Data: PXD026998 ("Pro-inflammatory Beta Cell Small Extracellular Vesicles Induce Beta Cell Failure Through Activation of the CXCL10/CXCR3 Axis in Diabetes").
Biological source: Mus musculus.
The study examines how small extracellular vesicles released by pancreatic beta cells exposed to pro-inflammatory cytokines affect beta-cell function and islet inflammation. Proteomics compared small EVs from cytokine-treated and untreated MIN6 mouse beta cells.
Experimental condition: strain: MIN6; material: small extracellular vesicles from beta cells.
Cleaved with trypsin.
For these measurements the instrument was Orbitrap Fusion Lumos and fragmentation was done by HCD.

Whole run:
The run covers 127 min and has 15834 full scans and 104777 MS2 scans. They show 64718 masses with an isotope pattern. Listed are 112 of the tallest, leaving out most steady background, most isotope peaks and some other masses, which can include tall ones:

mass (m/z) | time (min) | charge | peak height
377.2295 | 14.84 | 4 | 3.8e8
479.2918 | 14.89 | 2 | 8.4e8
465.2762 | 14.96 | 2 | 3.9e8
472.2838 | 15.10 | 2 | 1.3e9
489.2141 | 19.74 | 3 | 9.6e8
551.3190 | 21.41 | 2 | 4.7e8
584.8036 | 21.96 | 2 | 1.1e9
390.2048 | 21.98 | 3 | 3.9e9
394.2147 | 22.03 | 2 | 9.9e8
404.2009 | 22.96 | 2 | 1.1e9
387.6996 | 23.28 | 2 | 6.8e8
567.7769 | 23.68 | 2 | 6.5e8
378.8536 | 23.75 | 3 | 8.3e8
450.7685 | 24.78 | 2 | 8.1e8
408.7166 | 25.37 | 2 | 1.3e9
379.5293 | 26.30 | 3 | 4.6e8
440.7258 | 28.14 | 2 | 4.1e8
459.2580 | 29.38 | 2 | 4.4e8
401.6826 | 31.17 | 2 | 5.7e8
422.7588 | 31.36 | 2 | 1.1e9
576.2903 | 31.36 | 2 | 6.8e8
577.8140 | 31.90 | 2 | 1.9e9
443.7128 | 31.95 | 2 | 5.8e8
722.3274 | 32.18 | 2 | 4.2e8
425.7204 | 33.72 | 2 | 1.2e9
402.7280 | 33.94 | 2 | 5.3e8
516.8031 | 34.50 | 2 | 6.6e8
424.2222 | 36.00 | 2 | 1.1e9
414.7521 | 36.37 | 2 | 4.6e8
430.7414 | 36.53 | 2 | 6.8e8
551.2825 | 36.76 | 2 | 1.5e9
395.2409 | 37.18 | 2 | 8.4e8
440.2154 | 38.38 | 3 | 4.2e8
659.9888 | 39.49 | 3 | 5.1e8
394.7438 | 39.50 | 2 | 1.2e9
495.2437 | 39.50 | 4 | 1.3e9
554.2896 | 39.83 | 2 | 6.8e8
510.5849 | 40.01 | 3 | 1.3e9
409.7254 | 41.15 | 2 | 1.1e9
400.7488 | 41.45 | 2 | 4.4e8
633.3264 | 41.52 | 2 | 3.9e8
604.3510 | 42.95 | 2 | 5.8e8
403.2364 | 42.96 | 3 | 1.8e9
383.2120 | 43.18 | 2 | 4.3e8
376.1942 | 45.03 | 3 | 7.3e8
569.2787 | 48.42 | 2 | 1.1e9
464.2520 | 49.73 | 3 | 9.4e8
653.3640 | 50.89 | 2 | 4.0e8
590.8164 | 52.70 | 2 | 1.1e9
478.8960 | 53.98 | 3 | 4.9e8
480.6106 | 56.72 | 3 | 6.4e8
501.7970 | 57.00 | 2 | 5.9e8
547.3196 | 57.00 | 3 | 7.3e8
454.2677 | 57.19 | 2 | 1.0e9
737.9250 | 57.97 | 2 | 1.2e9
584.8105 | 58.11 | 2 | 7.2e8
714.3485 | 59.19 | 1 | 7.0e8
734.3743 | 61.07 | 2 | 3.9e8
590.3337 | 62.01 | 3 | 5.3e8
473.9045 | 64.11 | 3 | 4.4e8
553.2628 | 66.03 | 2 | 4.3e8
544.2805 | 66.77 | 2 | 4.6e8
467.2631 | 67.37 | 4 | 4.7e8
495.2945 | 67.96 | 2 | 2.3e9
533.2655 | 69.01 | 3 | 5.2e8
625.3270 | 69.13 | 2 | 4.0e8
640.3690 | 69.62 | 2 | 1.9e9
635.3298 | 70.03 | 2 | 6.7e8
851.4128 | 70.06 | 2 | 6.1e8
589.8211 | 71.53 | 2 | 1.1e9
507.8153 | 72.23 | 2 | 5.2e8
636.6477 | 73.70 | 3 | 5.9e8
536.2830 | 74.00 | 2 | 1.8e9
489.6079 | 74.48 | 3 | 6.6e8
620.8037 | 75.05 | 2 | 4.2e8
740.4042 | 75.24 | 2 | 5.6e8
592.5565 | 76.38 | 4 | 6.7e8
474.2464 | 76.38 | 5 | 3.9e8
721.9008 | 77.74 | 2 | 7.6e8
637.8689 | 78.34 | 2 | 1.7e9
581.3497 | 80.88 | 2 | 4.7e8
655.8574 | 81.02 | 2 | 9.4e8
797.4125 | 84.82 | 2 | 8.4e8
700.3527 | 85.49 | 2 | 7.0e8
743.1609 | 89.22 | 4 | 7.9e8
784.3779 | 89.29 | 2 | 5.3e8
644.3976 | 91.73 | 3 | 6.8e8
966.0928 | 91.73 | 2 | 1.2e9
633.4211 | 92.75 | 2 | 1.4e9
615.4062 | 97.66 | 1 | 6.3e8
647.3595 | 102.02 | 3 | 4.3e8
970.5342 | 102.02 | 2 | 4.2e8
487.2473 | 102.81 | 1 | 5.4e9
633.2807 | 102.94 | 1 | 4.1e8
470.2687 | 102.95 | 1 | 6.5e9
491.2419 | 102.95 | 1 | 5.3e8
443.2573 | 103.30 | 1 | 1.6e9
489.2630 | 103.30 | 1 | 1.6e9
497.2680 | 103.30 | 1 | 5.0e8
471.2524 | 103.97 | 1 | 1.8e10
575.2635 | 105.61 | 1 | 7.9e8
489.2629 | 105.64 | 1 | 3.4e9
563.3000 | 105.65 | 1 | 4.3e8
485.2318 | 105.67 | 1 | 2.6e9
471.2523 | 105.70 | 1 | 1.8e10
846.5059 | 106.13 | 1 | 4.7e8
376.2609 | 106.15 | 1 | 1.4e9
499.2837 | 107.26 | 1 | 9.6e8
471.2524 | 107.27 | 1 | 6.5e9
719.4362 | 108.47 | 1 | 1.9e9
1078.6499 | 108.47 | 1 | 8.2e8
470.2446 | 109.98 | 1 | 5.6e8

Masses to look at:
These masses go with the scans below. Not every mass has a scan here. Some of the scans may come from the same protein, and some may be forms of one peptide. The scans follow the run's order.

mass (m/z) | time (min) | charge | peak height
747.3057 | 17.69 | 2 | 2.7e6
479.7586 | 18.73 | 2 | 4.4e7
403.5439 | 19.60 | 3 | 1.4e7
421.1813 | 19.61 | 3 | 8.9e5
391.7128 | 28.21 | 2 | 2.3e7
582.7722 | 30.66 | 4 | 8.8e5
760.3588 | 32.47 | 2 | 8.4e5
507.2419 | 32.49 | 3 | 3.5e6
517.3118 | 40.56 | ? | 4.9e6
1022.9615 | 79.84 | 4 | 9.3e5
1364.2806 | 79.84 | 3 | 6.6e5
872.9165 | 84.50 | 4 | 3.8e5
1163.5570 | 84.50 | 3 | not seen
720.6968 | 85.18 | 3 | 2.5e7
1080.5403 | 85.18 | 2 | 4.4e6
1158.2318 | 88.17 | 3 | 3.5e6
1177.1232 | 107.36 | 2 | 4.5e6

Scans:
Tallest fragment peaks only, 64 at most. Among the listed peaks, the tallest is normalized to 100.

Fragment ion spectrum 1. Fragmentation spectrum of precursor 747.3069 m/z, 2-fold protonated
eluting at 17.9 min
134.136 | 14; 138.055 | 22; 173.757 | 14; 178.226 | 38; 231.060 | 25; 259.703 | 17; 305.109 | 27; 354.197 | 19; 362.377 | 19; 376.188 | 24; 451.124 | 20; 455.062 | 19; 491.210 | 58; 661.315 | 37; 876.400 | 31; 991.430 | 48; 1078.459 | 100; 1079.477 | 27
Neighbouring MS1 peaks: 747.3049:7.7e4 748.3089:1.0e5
Explained peaks: 231.060 b(2), 376.188 y(4), 491.210 y(5), 661.315 y(7), 876.400 y(9), 991.430 y(10), 1078.459 y(11)
Matches:
* DDGQSDSQAVDGDGK (99%)

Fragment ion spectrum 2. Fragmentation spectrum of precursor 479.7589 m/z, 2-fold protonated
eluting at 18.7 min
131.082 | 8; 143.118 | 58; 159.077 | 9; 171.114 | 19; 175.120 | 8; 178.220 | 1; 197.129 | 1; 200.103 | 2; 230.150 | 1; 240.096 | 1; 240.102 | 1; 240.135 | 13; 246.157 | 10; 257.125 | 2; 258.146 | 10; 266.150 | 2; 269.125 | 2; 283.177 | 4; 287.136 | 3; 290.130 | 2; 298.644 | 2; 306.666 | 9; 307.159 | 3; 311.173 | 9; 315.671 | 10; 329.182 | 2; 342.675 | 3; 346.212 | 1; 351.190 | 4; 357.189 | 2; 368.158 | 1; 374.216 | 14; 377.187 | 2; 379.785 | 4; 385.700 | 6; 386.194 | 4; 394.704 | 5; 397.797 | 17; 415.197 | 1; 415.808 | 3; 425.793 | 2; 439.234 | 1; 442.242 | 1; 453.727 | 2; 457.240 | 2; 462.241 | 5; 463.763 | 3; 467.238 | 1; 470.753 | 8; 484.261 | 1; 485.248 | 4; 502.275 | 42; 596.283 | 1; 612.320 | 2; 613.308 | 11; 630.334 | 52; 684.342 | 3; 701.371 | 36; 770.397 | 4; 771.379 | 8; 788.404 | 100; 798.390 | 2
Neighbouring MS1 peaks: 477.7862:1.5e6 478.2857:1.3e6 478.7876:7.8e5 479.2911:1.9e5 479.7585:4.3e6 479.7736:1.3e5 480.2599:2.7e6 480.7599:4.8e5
Explained peaks: 131.082 int(SA-CO), 143.118 a(2), 159.077 int(SA), 171.114 b(2), 175.120 y(1), 200.103 int(AQ), 230.150 a(3), 240.135 b(3)-H2O, 246.157 y(2), 257.125 int(QQ), 258.146 b(3), 269.125 int(SAQ-H2O), 287.136 int(SAQ), 307.159 y(5)-NH3(2+), 311.173 b(4)-H2O, 315.671 y(5)(2+), 329.182 b(4), 342.675 y(6)-NH3(2+), 351.190 y(6)(2+), 357.189 y(3)-NH3, 374.216 y(3), 385.700 y(7)-H2O(2+), 386.194 y(7)-NH3(2+), 394.704 y(7)(2+), 415.197 int(SAQQ), 439.234 b(5)-H2O, 442.242 y(8)-H2O(2+), 457.240 b(5), 470.753 parent-H2O(2+), 484.261 y(4)-H2O, 485.248 y(4)-NH3, 502.275 y(4), 613.308 y(5)-NH3, 630.334 y(5), 684.342 y(6)-NH3, 701.371 y(6), 770.397 y(7)-H2O, 771.379 y(7)-NH3, 788.404 y(7)
Matches:
* GLSAQQQAR (99%)

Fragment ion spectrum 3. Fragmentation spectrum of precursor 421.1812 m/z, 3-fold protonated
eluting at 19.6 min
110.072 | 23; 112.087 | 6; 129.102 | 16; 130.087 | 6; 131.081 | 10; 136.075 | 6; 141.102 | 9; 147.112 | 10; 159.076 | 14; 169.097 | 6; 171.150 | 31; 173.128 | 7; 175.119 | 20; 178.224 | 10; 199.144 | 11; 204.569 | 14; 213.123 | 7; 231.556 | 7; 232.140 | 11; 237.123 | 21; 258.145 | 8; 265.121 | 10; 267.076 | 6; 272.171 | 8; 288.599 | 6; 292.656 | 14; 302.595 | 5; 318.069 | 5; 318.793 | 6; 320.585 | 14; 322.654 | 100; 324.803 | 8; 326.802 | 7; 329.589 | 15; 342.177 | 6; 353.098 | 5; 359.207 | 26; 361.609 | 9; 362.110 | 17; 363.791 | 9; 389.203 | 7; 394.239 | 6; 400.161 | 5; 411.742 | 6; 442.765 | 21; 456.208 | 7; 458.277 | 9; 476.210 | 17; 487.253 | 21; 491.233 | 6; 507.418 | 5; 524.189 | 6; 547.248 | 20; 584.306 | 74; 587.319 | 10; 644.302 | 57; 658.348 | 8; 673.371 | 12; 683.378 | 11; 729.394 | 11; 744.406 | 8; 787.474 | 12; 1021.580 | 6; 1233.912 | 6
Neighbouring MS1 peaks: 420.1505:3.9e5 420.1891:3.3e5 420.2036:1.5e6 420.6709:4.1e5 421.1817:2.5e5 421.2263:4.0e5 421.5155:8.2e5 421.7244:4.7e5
Explained peaks: 110.072 Imm-H, 112.087 Imm-R-NH3, 175.119 y(1), 231.556 b(3)(2+), 267.076 b(4)(2+), 302.595 b(5)(2+), 342.177 y(3)-NH3, 359.207 y(3), 458.277 y(4), 587.319 y(5), 658.348 y(6), 729.394 y(7)
Matches:
* HRDAAAEVPSR plus an iron(III) ion in place of three protons (+52.911 Da), site not determined (90%)

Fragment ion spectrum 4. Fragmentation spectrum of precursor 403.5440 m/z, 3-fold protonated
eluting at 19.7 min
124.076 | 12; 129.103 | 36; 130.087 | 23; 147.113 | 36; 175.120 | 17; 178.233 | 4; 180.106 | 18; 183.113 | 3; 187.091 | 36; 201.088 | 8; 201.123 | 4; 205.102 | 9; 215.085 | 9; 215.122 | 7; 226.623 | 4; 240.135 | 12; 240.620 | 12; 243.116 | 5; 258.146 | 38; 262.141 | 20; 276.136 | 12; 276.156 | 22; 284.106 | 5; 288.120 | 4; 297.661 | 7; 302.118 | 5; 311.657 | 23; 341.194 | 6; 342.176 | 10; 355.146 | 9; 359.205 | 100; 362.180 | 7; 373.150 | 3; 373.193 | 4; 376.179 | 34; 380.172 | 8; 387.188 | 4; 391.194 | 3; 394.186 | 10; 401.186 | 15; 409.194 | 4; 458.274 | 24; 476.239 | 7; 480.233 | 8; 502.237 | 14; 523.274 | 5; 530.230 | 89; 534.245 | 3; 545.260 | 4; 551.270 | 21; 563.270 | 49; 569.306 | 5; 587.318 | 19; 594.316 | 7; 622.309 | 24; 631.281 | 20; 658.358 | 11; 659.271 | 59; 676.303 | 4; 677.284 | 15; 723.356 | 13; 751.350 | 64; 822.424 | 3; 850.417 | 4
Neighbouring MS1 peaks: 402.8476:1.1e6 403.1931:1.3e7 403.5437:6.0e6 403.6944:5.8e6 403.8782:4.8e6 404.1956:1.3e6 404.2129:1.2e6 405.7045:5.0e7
Compared with scan 3, this peptide measures about 52.91 Da lighter. Recurring here: that scan's y(1), y(3), y(4), y(5) and y(6). Moved by the same mass, divided by the ion's charge: that scan's b(3)(2+) to 205.102, b(4)(2+) to 240.620, b(5)(2+) to 276.136.
Explained peaks: 175.120 y(1), 180.106 y(3)(2+), 201.088 int(AE), 205.102 b(3)(2+), 240.620 b(4)(2+), 276.136 b(5)(2+), 276.156 b(2)-H2O, 311.657 b(6)(2+), 341.194 y(3)-H2O, 342.176 y(3)-NH3, 359.205 y(3), 376.179 b(7)(2+), 409.194 b(3), 458.274 y(4), 480.233 b(4), 523.274 a(5), 534.245 b(5)-NH3, 551.270 b(5), 569.306 y(5)-H2O, 587.318 y(5), 594.316 a(6), 622.309 b(6), 658.358 y(6), 723.356 a(7), 751.350 b(7), 822.424 a(8), 850.417 b(8)
Matches:
* HRDAAAEVPSR (99%)

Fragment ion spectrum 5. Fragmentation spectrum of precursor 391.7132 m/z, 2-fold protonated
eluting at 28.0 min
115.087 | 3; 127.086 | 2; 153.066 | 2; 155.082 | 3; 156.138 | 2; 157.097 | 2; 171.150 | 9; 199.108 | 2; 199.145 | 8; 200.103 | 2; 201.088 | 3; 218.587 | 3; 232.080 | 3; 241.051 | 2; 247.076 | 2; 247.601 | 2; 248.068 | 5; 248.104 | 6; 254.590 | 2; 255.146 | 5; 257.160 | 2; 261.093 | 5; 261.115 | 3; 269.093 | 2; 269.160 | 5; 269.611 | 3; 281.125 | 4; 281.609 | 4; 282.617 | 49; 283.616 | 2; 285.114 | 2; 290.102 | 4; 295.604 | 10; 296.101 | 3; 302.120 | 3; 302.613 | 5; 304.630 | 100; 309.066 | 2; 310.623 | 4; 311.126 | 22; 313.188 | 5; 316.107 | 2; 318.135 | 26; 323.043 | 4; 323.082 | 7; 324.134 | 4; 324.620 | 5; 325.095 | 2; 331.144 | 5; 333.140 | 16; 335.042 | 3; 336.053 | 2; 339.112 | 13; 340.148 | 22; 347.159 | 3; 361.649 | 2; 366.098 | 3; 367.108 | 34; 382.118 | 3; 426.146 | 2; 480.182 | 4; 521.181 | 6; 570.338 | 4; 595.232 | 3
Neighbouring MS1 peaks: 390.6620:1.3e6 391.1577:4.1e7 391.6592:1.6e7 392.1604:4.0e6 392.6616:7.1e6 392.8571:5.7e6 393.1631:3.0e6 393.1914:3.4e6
Explained peaks: 257.160 y(4)(2+), 570.338 y(5)
Matches:
* DPGPQLR (90%)

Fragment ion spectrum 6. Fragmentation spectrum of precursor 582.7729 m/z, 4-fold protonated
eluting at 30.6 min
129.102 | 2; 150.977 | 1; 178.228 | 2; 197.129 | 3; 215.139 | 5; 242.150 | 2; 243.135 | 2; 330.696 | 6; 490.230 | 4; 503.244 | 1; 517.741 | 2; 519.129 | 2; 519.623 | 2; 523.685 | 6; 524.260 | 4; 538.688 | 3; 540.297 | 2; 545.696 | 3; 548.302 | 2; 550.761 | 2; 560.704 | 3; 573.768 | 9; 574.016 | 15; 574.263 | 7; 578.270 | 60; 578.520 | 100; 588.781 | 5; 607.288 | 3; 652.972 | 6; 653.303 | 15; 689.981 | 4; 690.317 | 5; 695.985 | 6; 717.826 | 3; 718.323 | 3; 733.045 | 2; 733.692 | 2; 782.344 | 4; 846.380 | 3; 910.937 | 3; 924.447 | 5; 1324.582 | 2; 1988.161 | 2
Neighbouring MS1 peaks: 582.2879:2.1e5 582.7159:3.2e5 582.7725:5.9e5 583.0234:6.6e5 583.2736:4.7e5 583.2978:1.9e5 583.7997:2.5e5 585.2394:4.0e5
Explained peaks: 215.139 a(2), 243.135 b(2), 330.696 y(5)(2+), 524.260 y(8)(2+), 578.270 parent-H2O(4+), 578.520 parent-NH3(4+), 588.781 y(9)(2+), 607.288 y(14)(3+), 652.972 y(15)(3+), 653.303 y(10)(2+), 695.985 y(16)(3+), 717.826 y(11)(2+), 718.323 y(11)(2+)+i, 782.344 y(12)(2+), 846.380 y(13)(2+)
Matches:
* ELEHKQEEEEEEEERLSR (99%)

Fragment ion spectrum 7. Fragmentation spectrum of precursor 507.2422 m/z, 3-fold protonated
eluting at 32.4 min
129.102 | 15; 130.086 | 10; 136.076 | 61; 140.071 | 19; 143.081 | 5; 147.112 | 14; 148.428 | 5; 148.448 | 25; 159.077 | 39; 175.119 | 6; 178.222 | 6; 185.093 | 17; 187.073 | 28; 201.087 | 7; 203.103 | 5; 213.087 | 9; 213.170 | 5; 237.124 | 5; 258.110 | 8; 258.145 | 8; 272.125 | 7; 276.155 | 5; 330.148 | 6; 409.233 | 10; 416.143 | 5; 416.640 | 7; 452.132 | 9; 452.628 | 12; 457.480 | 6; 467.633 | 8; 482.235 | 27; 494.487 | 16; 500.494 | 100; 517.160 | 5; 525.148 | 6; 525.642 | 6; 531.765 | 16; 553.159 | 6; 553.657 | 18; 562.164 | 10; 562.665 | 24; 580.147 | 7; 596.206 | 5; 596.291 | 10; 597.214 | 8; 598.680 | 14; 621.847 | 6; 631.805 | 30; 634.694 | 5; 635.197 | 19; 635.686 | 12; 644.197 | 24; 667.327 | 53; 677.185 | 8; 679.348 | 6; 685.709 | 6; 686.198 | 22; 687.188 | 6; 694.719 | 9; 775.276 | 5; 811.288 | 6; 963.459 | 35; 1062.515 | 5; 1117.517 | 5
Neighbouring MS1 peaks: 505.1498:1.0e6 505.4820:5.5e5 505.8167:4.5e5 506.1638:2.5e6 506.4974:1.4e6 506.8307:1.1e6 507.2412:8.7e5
Explained peaks: 129.102 y(1)-H2O, 130.086 y(1)-NH3, 147.112 y(1), 159.077 a(2), 187.073 b(2), 258.110 b(3), 258.145 y(2)-H2O, 272.125 int(AAE), 276.155 y(2), 482.235 y(8)(2+), 531.765 y(9)(2+), 596.291 y(10)(2+), 631.805 y(11)(2+), 667.327 y(12)(2+), 963.459 y(8), 1062.515 y(9)
Matches:
* DAAAEVPSRDTMEK (99%)

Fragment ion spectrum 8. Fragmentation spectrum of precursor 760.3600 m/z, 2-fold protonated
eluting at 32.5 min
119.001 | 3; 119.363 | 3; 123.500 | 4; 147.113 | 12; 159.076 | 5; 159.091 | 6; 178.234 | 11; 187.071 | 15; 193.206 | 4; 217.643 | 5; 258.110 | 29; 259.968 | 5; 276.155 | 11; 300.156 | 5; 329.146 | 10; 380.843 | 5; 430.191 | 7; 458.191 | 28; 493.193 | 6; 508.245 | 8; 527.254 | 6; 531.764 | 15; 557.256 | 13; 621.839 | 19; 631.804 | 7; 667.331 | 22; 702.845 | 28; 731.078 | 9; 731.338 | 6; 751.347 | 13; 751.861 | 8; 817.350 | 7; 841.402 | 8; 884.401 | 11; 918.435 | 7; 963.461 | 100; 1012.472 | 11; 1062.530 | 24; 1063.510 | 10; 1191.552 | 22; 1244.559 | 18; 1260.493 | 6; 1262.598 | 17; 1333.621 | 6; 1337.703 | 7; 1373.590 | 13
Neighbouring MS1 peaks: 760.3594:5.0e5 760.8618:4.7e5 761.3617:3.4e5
The same neutral mass as scan 7, in a different charge state and at about the same time. The peaks in common include that scan's b(3), y(1), y(2), y(8), y(9), y(9)(2+), y(11)(2+) and y(12)(2+).
Explained peaks: 147.113 y(1), 159.076 a(2), 187.071 b(2), 258.110 b(3), 276.155 y(2), 300.156 int(AEV), 329.146 b(4), 430.191 a(5), 458.191 b(5), 508.245 y(4), 531.764 y(9)(2+), 557.256 b(6), 631.804 y(11)(2+), 667.331 y(12)(2+), 702.845 y(13)(2+), 751.347 parent-H2O(2+), 963.461 y(8), 1012.472 b(10), 1062.530 y(9), 1191.552 y(10), 1244.559 b(12), 1262.598 y(11), 1333.621 y(12), 1373.590 b(13)
Matches:
* DAAAEVPSRDTMEK (99%)

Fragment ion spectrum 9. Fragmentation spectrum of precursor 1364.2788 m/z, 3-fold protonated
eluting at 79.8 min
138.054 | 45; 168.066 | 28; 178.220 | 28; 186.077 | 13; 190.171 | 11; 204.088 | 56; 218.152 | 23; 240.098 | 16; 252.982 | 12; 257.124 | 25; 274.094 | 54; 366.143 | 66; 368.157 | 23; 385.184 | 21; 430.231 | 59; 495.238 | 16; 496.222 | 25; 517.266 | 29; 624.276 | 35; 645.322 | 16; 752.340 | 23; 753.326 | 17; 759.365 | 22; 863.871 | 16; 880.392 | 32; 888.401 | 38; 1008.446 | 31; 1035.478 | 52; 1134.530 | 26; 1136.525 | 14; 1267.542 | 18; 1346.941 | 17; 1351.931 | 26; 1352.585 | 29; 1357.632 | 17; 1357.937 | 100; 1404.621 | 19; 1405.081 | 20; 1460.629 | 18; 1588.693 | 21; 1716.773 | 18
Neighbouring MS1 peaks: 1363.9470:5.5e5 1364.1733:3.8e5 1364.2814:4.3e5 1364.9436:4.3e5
Explained peaks: 218.152 y(2), 240.098 b(2)-NH3, 257.124 b(2), 368.157 b(3)-NH3, 385.184 b(3), 430.231 y(4), 495.238 b(4)-H2O, 496.222 b(4)-NH3, 517.266 y(5), 624.276 b(5)-NH3, 645.322 y(6), 752.340 b(6)-NH3, 759.365 y(7), 880.392 b(7)-NH3, 888.401 y(8), 1008.446 b(8)-NH3, 1035.478 y(9), 1267.542 y(22)-NH3(2+), 1357.937 parent-NH3(3+), 1404.621 y(24)(2+)
Matches:
* QQQQQQQQQQQEQQHSSFEDELSEVFENQSPDAK selected as M+2 (55%)
* QQQQQQ[Deamidated]QQQQQEQQHSSFEDELSEVFENQSPDAK selected as M+1 (10%)
* QQQQQ[Deamidated]QQQQQQEQQHSSFEDELSEVFENQSPDAK selected as M+1 (5%)

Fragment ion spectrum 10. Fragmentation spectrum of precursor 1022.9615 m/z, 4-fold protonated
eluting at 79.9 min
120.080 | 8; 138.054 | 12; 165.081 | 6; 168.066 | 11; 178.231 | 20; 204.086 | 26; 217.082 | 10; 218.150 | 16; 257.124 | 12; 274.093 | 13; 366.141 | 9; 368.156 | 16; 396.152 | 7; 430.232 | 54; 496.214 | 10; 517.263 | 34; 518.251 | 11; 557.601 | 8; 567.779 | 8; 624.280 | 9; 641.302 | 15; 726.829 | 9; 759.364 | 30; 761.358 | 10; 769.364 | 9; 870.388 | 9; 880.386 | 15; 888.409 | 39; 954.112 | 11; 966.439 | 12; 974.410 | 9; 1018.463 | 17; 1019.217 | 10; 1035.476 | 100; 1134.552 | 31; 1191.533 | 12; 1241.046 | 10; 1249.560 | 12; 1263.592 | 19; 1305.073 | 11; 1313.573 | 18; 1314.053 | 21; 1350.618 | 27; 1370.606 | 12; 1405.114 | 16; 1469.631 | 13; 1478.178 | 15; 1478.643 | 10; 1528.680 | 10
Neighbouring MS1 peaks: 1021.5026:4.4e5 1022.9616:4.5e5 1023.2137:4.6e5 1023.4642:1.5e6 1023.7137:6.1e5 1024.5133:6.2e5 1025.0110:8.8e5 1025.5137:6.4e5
Explained peaks: 120.080 Imm-F, 217.082 int(SE), 218.150 y(2), 257.124 b(2), 368.156 b(3)-NH3, 430.232 y(4), 496.214 b(4)-NH3, 517.263 y(5), 518.251 y(9)(2+), 567.779 y(10)(2+), 624.280 b(5)-NH3, 641.302 b(5), 759.364 y(7), 769.364 b(6), 870.388 y(8)-H2O, 880.386 b(7)-NH3, 888.409 y(8), 966.439 b(15)(2+), 1018.463 parent-H2O(4+), 1035.476 y(9), 1134.552 y(10), 1191.533 b(19)(2+), 1263.592 y(11), 1305.073 b(21)-NH3(2+), 1313.573 b(21)(2+), 1350.618 y(12), 1405.114 b(23)-NH3(2+), 1469.631 b(24)-NH3(2+)
Matches:
* QQQQQQQQQQQEQQHSSFEDELSEVFENQSPDAK (90%)

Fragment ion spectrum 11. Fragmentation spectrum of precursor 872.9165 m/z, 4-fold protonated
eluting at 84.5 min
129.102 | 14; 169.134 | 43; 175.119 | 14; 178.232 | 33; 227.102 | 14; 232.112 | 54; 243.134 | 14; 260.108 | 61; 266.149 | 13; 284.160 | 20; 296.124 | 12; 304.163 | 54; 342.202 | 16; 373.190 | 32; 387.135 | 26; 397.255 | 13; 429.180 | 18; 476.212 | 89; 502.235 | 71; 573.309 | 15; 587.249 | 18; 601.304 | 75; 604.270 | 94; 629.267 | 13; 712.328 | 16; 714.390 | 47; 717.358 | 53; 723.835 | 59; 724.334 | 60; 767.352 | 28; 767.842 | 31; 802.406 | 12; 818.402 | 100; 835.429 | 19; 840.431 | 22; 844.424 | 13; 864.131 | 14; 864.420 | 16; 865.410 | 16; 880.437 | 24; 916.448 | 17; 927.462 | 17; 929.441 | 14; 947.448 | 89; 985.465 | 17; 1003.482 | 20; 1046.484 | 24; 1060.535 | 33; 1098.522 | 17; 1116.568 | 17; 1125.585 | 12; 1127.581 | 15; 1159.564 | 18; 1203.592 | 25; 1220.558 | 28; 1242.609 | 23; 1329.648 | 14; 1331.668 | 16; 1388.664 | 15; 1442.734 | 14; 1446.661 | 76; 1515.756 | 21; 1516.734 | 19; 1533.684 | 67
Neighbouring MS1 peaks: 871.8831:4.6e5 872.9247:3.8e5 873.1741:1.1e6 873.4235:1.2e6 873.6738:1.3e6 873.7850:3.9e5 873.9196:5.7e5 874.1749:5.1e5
Explained peaks: 175.119 y(1), 227.102 int(PE), 232.112 a(2), 243.134 int(LE), 260.108 b(2), 266.149 int(PVS-H2O), 284.160 int(PVS), 304.163 y(2), 342.202 int(VLE), 373.190 b(3), 387.135 int(PEC[Carbamidomethyl]), 429.180 int(PSPM[Oxidation]), 476.212 y(4), 502.235 b(4), 573.309 a(5), 587.249 y(5)-NH3, 601.304 b(5), 604.270 y(5), 629.267 int(PEC[Carbamidomethyl]LE), 714.390 b(6), 717.358 y(6), 723.835 y(12)(2+), 724.334 y(12)(2+)+i, 767.352 y(13)(2+), 818.402 y(7), 865.410 y(15)(2+), 880.437 b(16)(2+), 916.448 b(8), 929.441 y(8)-H2O, 947.448 y(8), 985.465 b(9)-H2O, 1003.482 b(9), 1060.535 y(9), 1116.568 b(10), 1203.592 b(11), 1220.558 y(10), 1446.661 y(12), 1533.684 y(13)
Matches:
* C[Carbamidomethyl]VLEVISDSLSKPSPM[Oxidation]PVSPEC[Carbamidomethyl]LETLQGDER (90%)

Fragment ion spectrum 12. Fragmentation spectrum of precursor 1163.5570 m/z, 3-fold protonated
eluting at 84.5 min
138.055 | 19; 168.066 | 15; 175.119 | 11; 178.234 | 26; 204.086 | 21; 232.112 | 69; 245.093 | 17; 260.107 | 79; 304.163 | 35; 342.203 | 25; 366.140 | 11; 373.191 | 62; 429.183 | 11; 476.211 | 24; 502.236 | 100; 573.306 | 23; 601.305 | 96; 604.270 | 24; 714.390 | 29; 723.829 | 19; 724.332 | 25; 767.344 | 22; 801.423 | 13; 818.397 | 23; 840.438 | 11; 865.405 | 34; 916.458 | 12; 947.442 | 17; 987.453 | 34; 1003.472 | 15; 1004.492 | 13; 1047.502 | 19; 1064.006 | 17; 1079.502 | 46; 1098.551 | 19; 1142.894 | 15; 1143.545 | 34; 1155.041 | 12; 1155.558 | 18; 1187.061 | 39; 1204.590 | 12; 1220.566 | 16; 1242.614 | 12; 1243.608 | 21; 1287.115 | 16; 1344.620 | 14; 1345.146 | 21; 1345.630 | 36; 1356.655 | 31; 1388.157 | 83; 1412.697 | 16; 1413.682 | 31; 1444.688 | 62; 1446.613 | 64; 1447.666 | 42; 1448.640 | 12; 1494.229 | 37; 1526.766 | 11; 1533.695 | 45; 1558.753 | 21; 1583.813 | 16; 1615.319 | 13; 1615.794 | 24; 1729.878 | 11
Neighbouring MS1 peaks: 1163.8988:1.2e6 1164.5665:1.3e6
The same neutral mass as scan 11, at another charge and at about the same time. The peaks in common include that scan's y(5), y(7), y(8), y(10), y(12)(2+), y(13), y(13)(2+) and y(15)(2+).
Explained peaks: 175.119 y(1), 232.112 a(2), 260.107 b(2), 304.163 y(2), 342.203 int(VLE), 373.191 b(3), 429.183 int(PSPM[Oxidation]), 476.211 y(4), 502.236 b(4), 573.306 a(5), 601.305 b(5), 604.270 y(5), 714.390 b(6), 723.829 y(12)(2+), 724.332 y(12)(2+)+i, 767.344 y(13)(2+), 801.423 b(7), 818.397 y(7), 865.405 y(15)(2+), 916.458 b(8), 947.442 y(8), 987.453 y(17)(2+), 1003.472 b(9), 1047.502 y(19)-CH4SO(2+), 1079.502 y(19)(2+), 1098.551 b(10)-H2O, 1143.545 y(20)(2+), 1187.061 y(21)(2+), 1220.566 y(10), 1243.608 y(22)(2+), 1287.115 y(23)(2+), 1344.620 y(24)(2+), 1388.157 y(25)(2+), 1412.697 y(26)-CH4SO(2+), 1444.688 y(26)(2+), 1494.229 y(27)(2+), 1526.766 b(28)-H2O(2+), 1533.695 y(13), 1558.753 y(28)(2+)
Matches:
* C[Carbamidomethyl]VLEVISDSLSKPSPM[Oxidation]PVSPEC[Carbamidomethyl]LETLQGDER (99%)

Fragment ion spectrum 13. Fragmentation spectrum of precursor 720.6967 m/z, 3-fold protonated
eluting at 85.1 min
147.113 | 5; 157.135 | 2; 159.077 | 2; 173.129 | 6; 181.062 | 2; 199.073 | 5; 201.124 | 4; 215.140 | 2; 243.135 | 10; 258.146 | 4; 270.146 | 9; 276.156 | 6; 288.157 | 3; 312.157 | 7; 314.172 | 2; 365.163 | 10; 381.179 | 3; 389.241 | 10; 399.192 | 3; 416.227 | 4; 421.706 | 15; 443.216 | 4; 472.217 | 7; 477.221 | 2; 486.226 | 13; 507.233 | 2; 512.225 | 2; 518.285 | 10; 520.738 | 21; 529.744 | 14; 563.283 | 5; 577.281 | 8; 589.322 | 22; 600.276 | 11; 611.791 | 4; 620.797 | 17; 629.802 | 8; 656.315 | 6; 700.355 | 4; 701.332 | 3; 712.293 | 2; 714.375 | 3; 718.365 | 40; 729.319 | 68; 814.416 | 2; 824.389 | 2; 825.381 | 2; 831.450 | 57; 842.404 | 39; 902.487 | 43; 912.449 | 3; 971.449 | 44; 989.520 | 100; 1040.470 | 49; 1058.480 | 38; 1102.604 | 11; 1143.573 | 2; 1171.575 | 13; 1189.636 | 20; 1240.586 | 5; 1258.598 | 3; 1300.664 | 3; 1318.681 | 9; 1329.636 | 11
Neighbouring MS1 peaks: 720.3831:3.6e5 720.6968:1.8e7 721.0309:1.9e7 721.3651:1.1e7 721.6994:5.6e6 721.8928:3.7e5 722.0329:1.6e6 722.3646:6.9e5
Explained peaks: 147.113 y(1), 159.077 int(SA), 173.129 int(SL-CO), 201.124 int(SL), 215.140 int(EL-CO), 243.135 int(EL), 258.146 y(2)-H2O, 270.146 int(SLS-H2O), 276.156 y(2), 288.157 int(SLS), 314.172 int(AIE), 365.163 b(6)(2+), 389.241 y(3), 416.227 y(7)(2+), 421.706 b(7)(2+), 443.216 int(IEAE), 472.217 b(4), 477.221 b(8)-H2O(2+), 486.226 b(8)(2+), 518.285 y(4), 520.738 b(9)-H2O(2+), 529.744 b(9)(2+), 577.281 b(10)-H2O(2+), 589.322 y(5), 600.276 b(5), 620.797 b(11)-H2O(2+), 629.802 b(11)(2+), 656.315 b(12)-H2O(2+), 700.355 y(6)-H2O, 701.332 y(6)-NH3, 712.293 b(6)-NH3, 718.365 y(6), 729.319 b(6), 814.416 y(7)-NH3, 824.389 b(7)-H2O, 825.381 b(7)-NH3, 831.450 y(7), 842.404 b(7), 902.487 y(8), 971.449 b(8), 989.520 y(9), 1040.470 b(9)-H2O, 1058.480 b(9), 1102.604 y(10), 1143.573 a(10), 1171.575 b(10), 1189.636 y(11), 1240.586 b(11)-H2O, 1258.598 b(11), 1300.664 y(12)-H2O, 1318.681 y(12), 1329.636 b(12)
Matches:
* RAEDQELESLSAIEAELEK (99%)

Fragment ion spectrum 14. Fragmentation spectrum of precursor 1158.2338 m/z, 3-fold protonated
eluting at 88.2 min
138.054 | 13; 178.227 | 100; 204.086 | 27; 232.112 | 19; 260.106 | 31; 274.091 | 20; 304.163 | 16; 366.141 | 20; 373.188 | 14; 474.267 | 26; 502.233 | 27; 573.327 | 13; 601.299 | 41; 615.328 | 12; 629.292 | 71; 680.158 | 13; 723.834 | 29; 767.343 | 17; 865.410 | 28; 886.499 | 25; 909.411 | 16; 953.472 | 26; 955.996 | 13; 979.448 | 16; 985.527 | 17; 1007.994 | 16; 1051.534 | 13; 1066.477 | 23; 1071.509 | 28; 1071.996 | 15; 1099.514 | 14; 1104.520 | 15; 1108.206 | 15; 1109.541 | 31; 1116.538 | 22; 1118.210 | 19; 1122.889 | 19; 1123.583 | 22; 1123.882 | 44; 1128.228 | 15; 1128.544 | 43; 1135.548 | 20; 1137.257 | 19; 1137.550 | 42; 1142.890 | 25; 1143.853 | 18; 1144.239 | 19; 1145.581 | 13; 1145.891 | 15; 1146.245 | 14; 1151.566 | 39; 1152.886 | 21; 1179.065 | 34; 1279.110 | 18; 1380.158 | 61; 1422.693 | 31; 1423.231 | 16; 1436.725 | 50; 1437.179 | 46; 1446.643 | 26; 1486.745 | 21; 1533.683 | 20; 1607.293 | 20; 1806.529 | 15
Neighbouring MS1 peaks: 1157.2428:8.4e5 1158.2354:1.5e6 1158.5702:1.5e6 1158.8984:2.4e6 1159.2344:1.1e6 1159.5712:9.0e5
Against scan 11, the neutral mass is about 15.96 Da lighter. Shared peaks include that scan's b(4), b(5), y(2), y(12), y(12)(2+), y(13), y(13)(2+) and y(15)(2+).
Explained peaks: 232.112 a(2), 260.106 b(2), 304.163 y(2), 373.188 b(3), 502.233 b(4), 601.299 b(5), 723.834 y(12)(2+), 767.343 y(13)(2+), 865.410 y(15)(2+), 979.448 y(17)(2+), 1071.509 y(19)(2+), 1135.548 y(20)(2+), 1179.065 y(21)(2+), 1279.110 y(23)(2+), 1380.158 y(25)(2+), 1446.643 y(12), 1533.683 y(13), 1607.293 y(29)(2+)
Matches:
* C[Carbamidomethyl]VLEVISDSLSKPSPMPVSPEC[Carbamidomethyl]LETLQGDER (90%)

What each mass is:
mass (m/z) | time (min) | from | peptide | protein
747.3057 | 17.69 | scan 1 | DDGQSDSQAVDGDGK | Chga
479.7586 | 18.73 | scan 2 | GLSAQQQAR | Chga
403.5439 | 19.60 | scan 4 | HRDAAAEVPSR | Chga
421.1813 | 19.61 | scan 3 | HRDAAAEVPSR + an iron(III) ion in place of three protons (+52.911 Da) (site open) | Chga
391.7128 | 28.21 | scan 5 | DPGPQLR | Chga
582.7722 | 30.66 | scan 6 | ELEHKQEEEEEEEERLSR | Chga
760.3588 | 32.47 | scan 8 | DAAAEVPSRDTMEK | Chga
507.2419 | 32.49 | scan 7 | DAAAEVPSRDTMEK | Chga
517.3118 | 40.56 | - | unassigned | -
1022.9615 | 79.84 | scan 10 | QQQQQQQQQQQEQQHSSFEDELSEVFENQSPDAK | Chga
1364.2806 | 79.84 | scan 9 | QQQQQQQQQQQEQQHSSFEDELSEVFENQSPDAK selected as M+2 (uncertain) | Chga, if the peptide is right
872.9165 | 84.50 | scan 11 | C[Carbamidomethyl]VLEVISDSLSKPSPM[Oxidation]PVSPEC[Carbamidomethyl]LETLQGDER | Chga
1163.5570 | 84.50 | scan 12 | C[Carbamidomethyl]VLEVISDSLSKPSPM[Oxidation]PVSPEC[Carbamidomethyl]LETLQGDER | Chga
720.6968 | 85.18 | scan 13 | RAEDQELESLSAIEAELEK | Chga
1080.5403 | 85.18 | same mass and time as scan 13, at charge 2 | RAEDQELESLSAIEAELEK | Chga
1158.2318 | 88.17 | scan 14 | C[Carbamidomethyl]VLEVISDSLSKPSPMPVSPEC[Carbamidomethyl]LETLQGDER | Chga
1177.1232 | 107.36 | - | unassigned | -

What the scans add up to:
- Scans 1, 2, 3, 4, 5, 6, 7, 8, 10, 11, 12, 13 and 14: 9 peptides of Chromogranin-A (Chga, P26339). These scans cover residues 35-65, 103-152, 223-231, 276-290, 334-351, 397-403 and 434-452 of its 463 residues. Scan 9 may belong here too.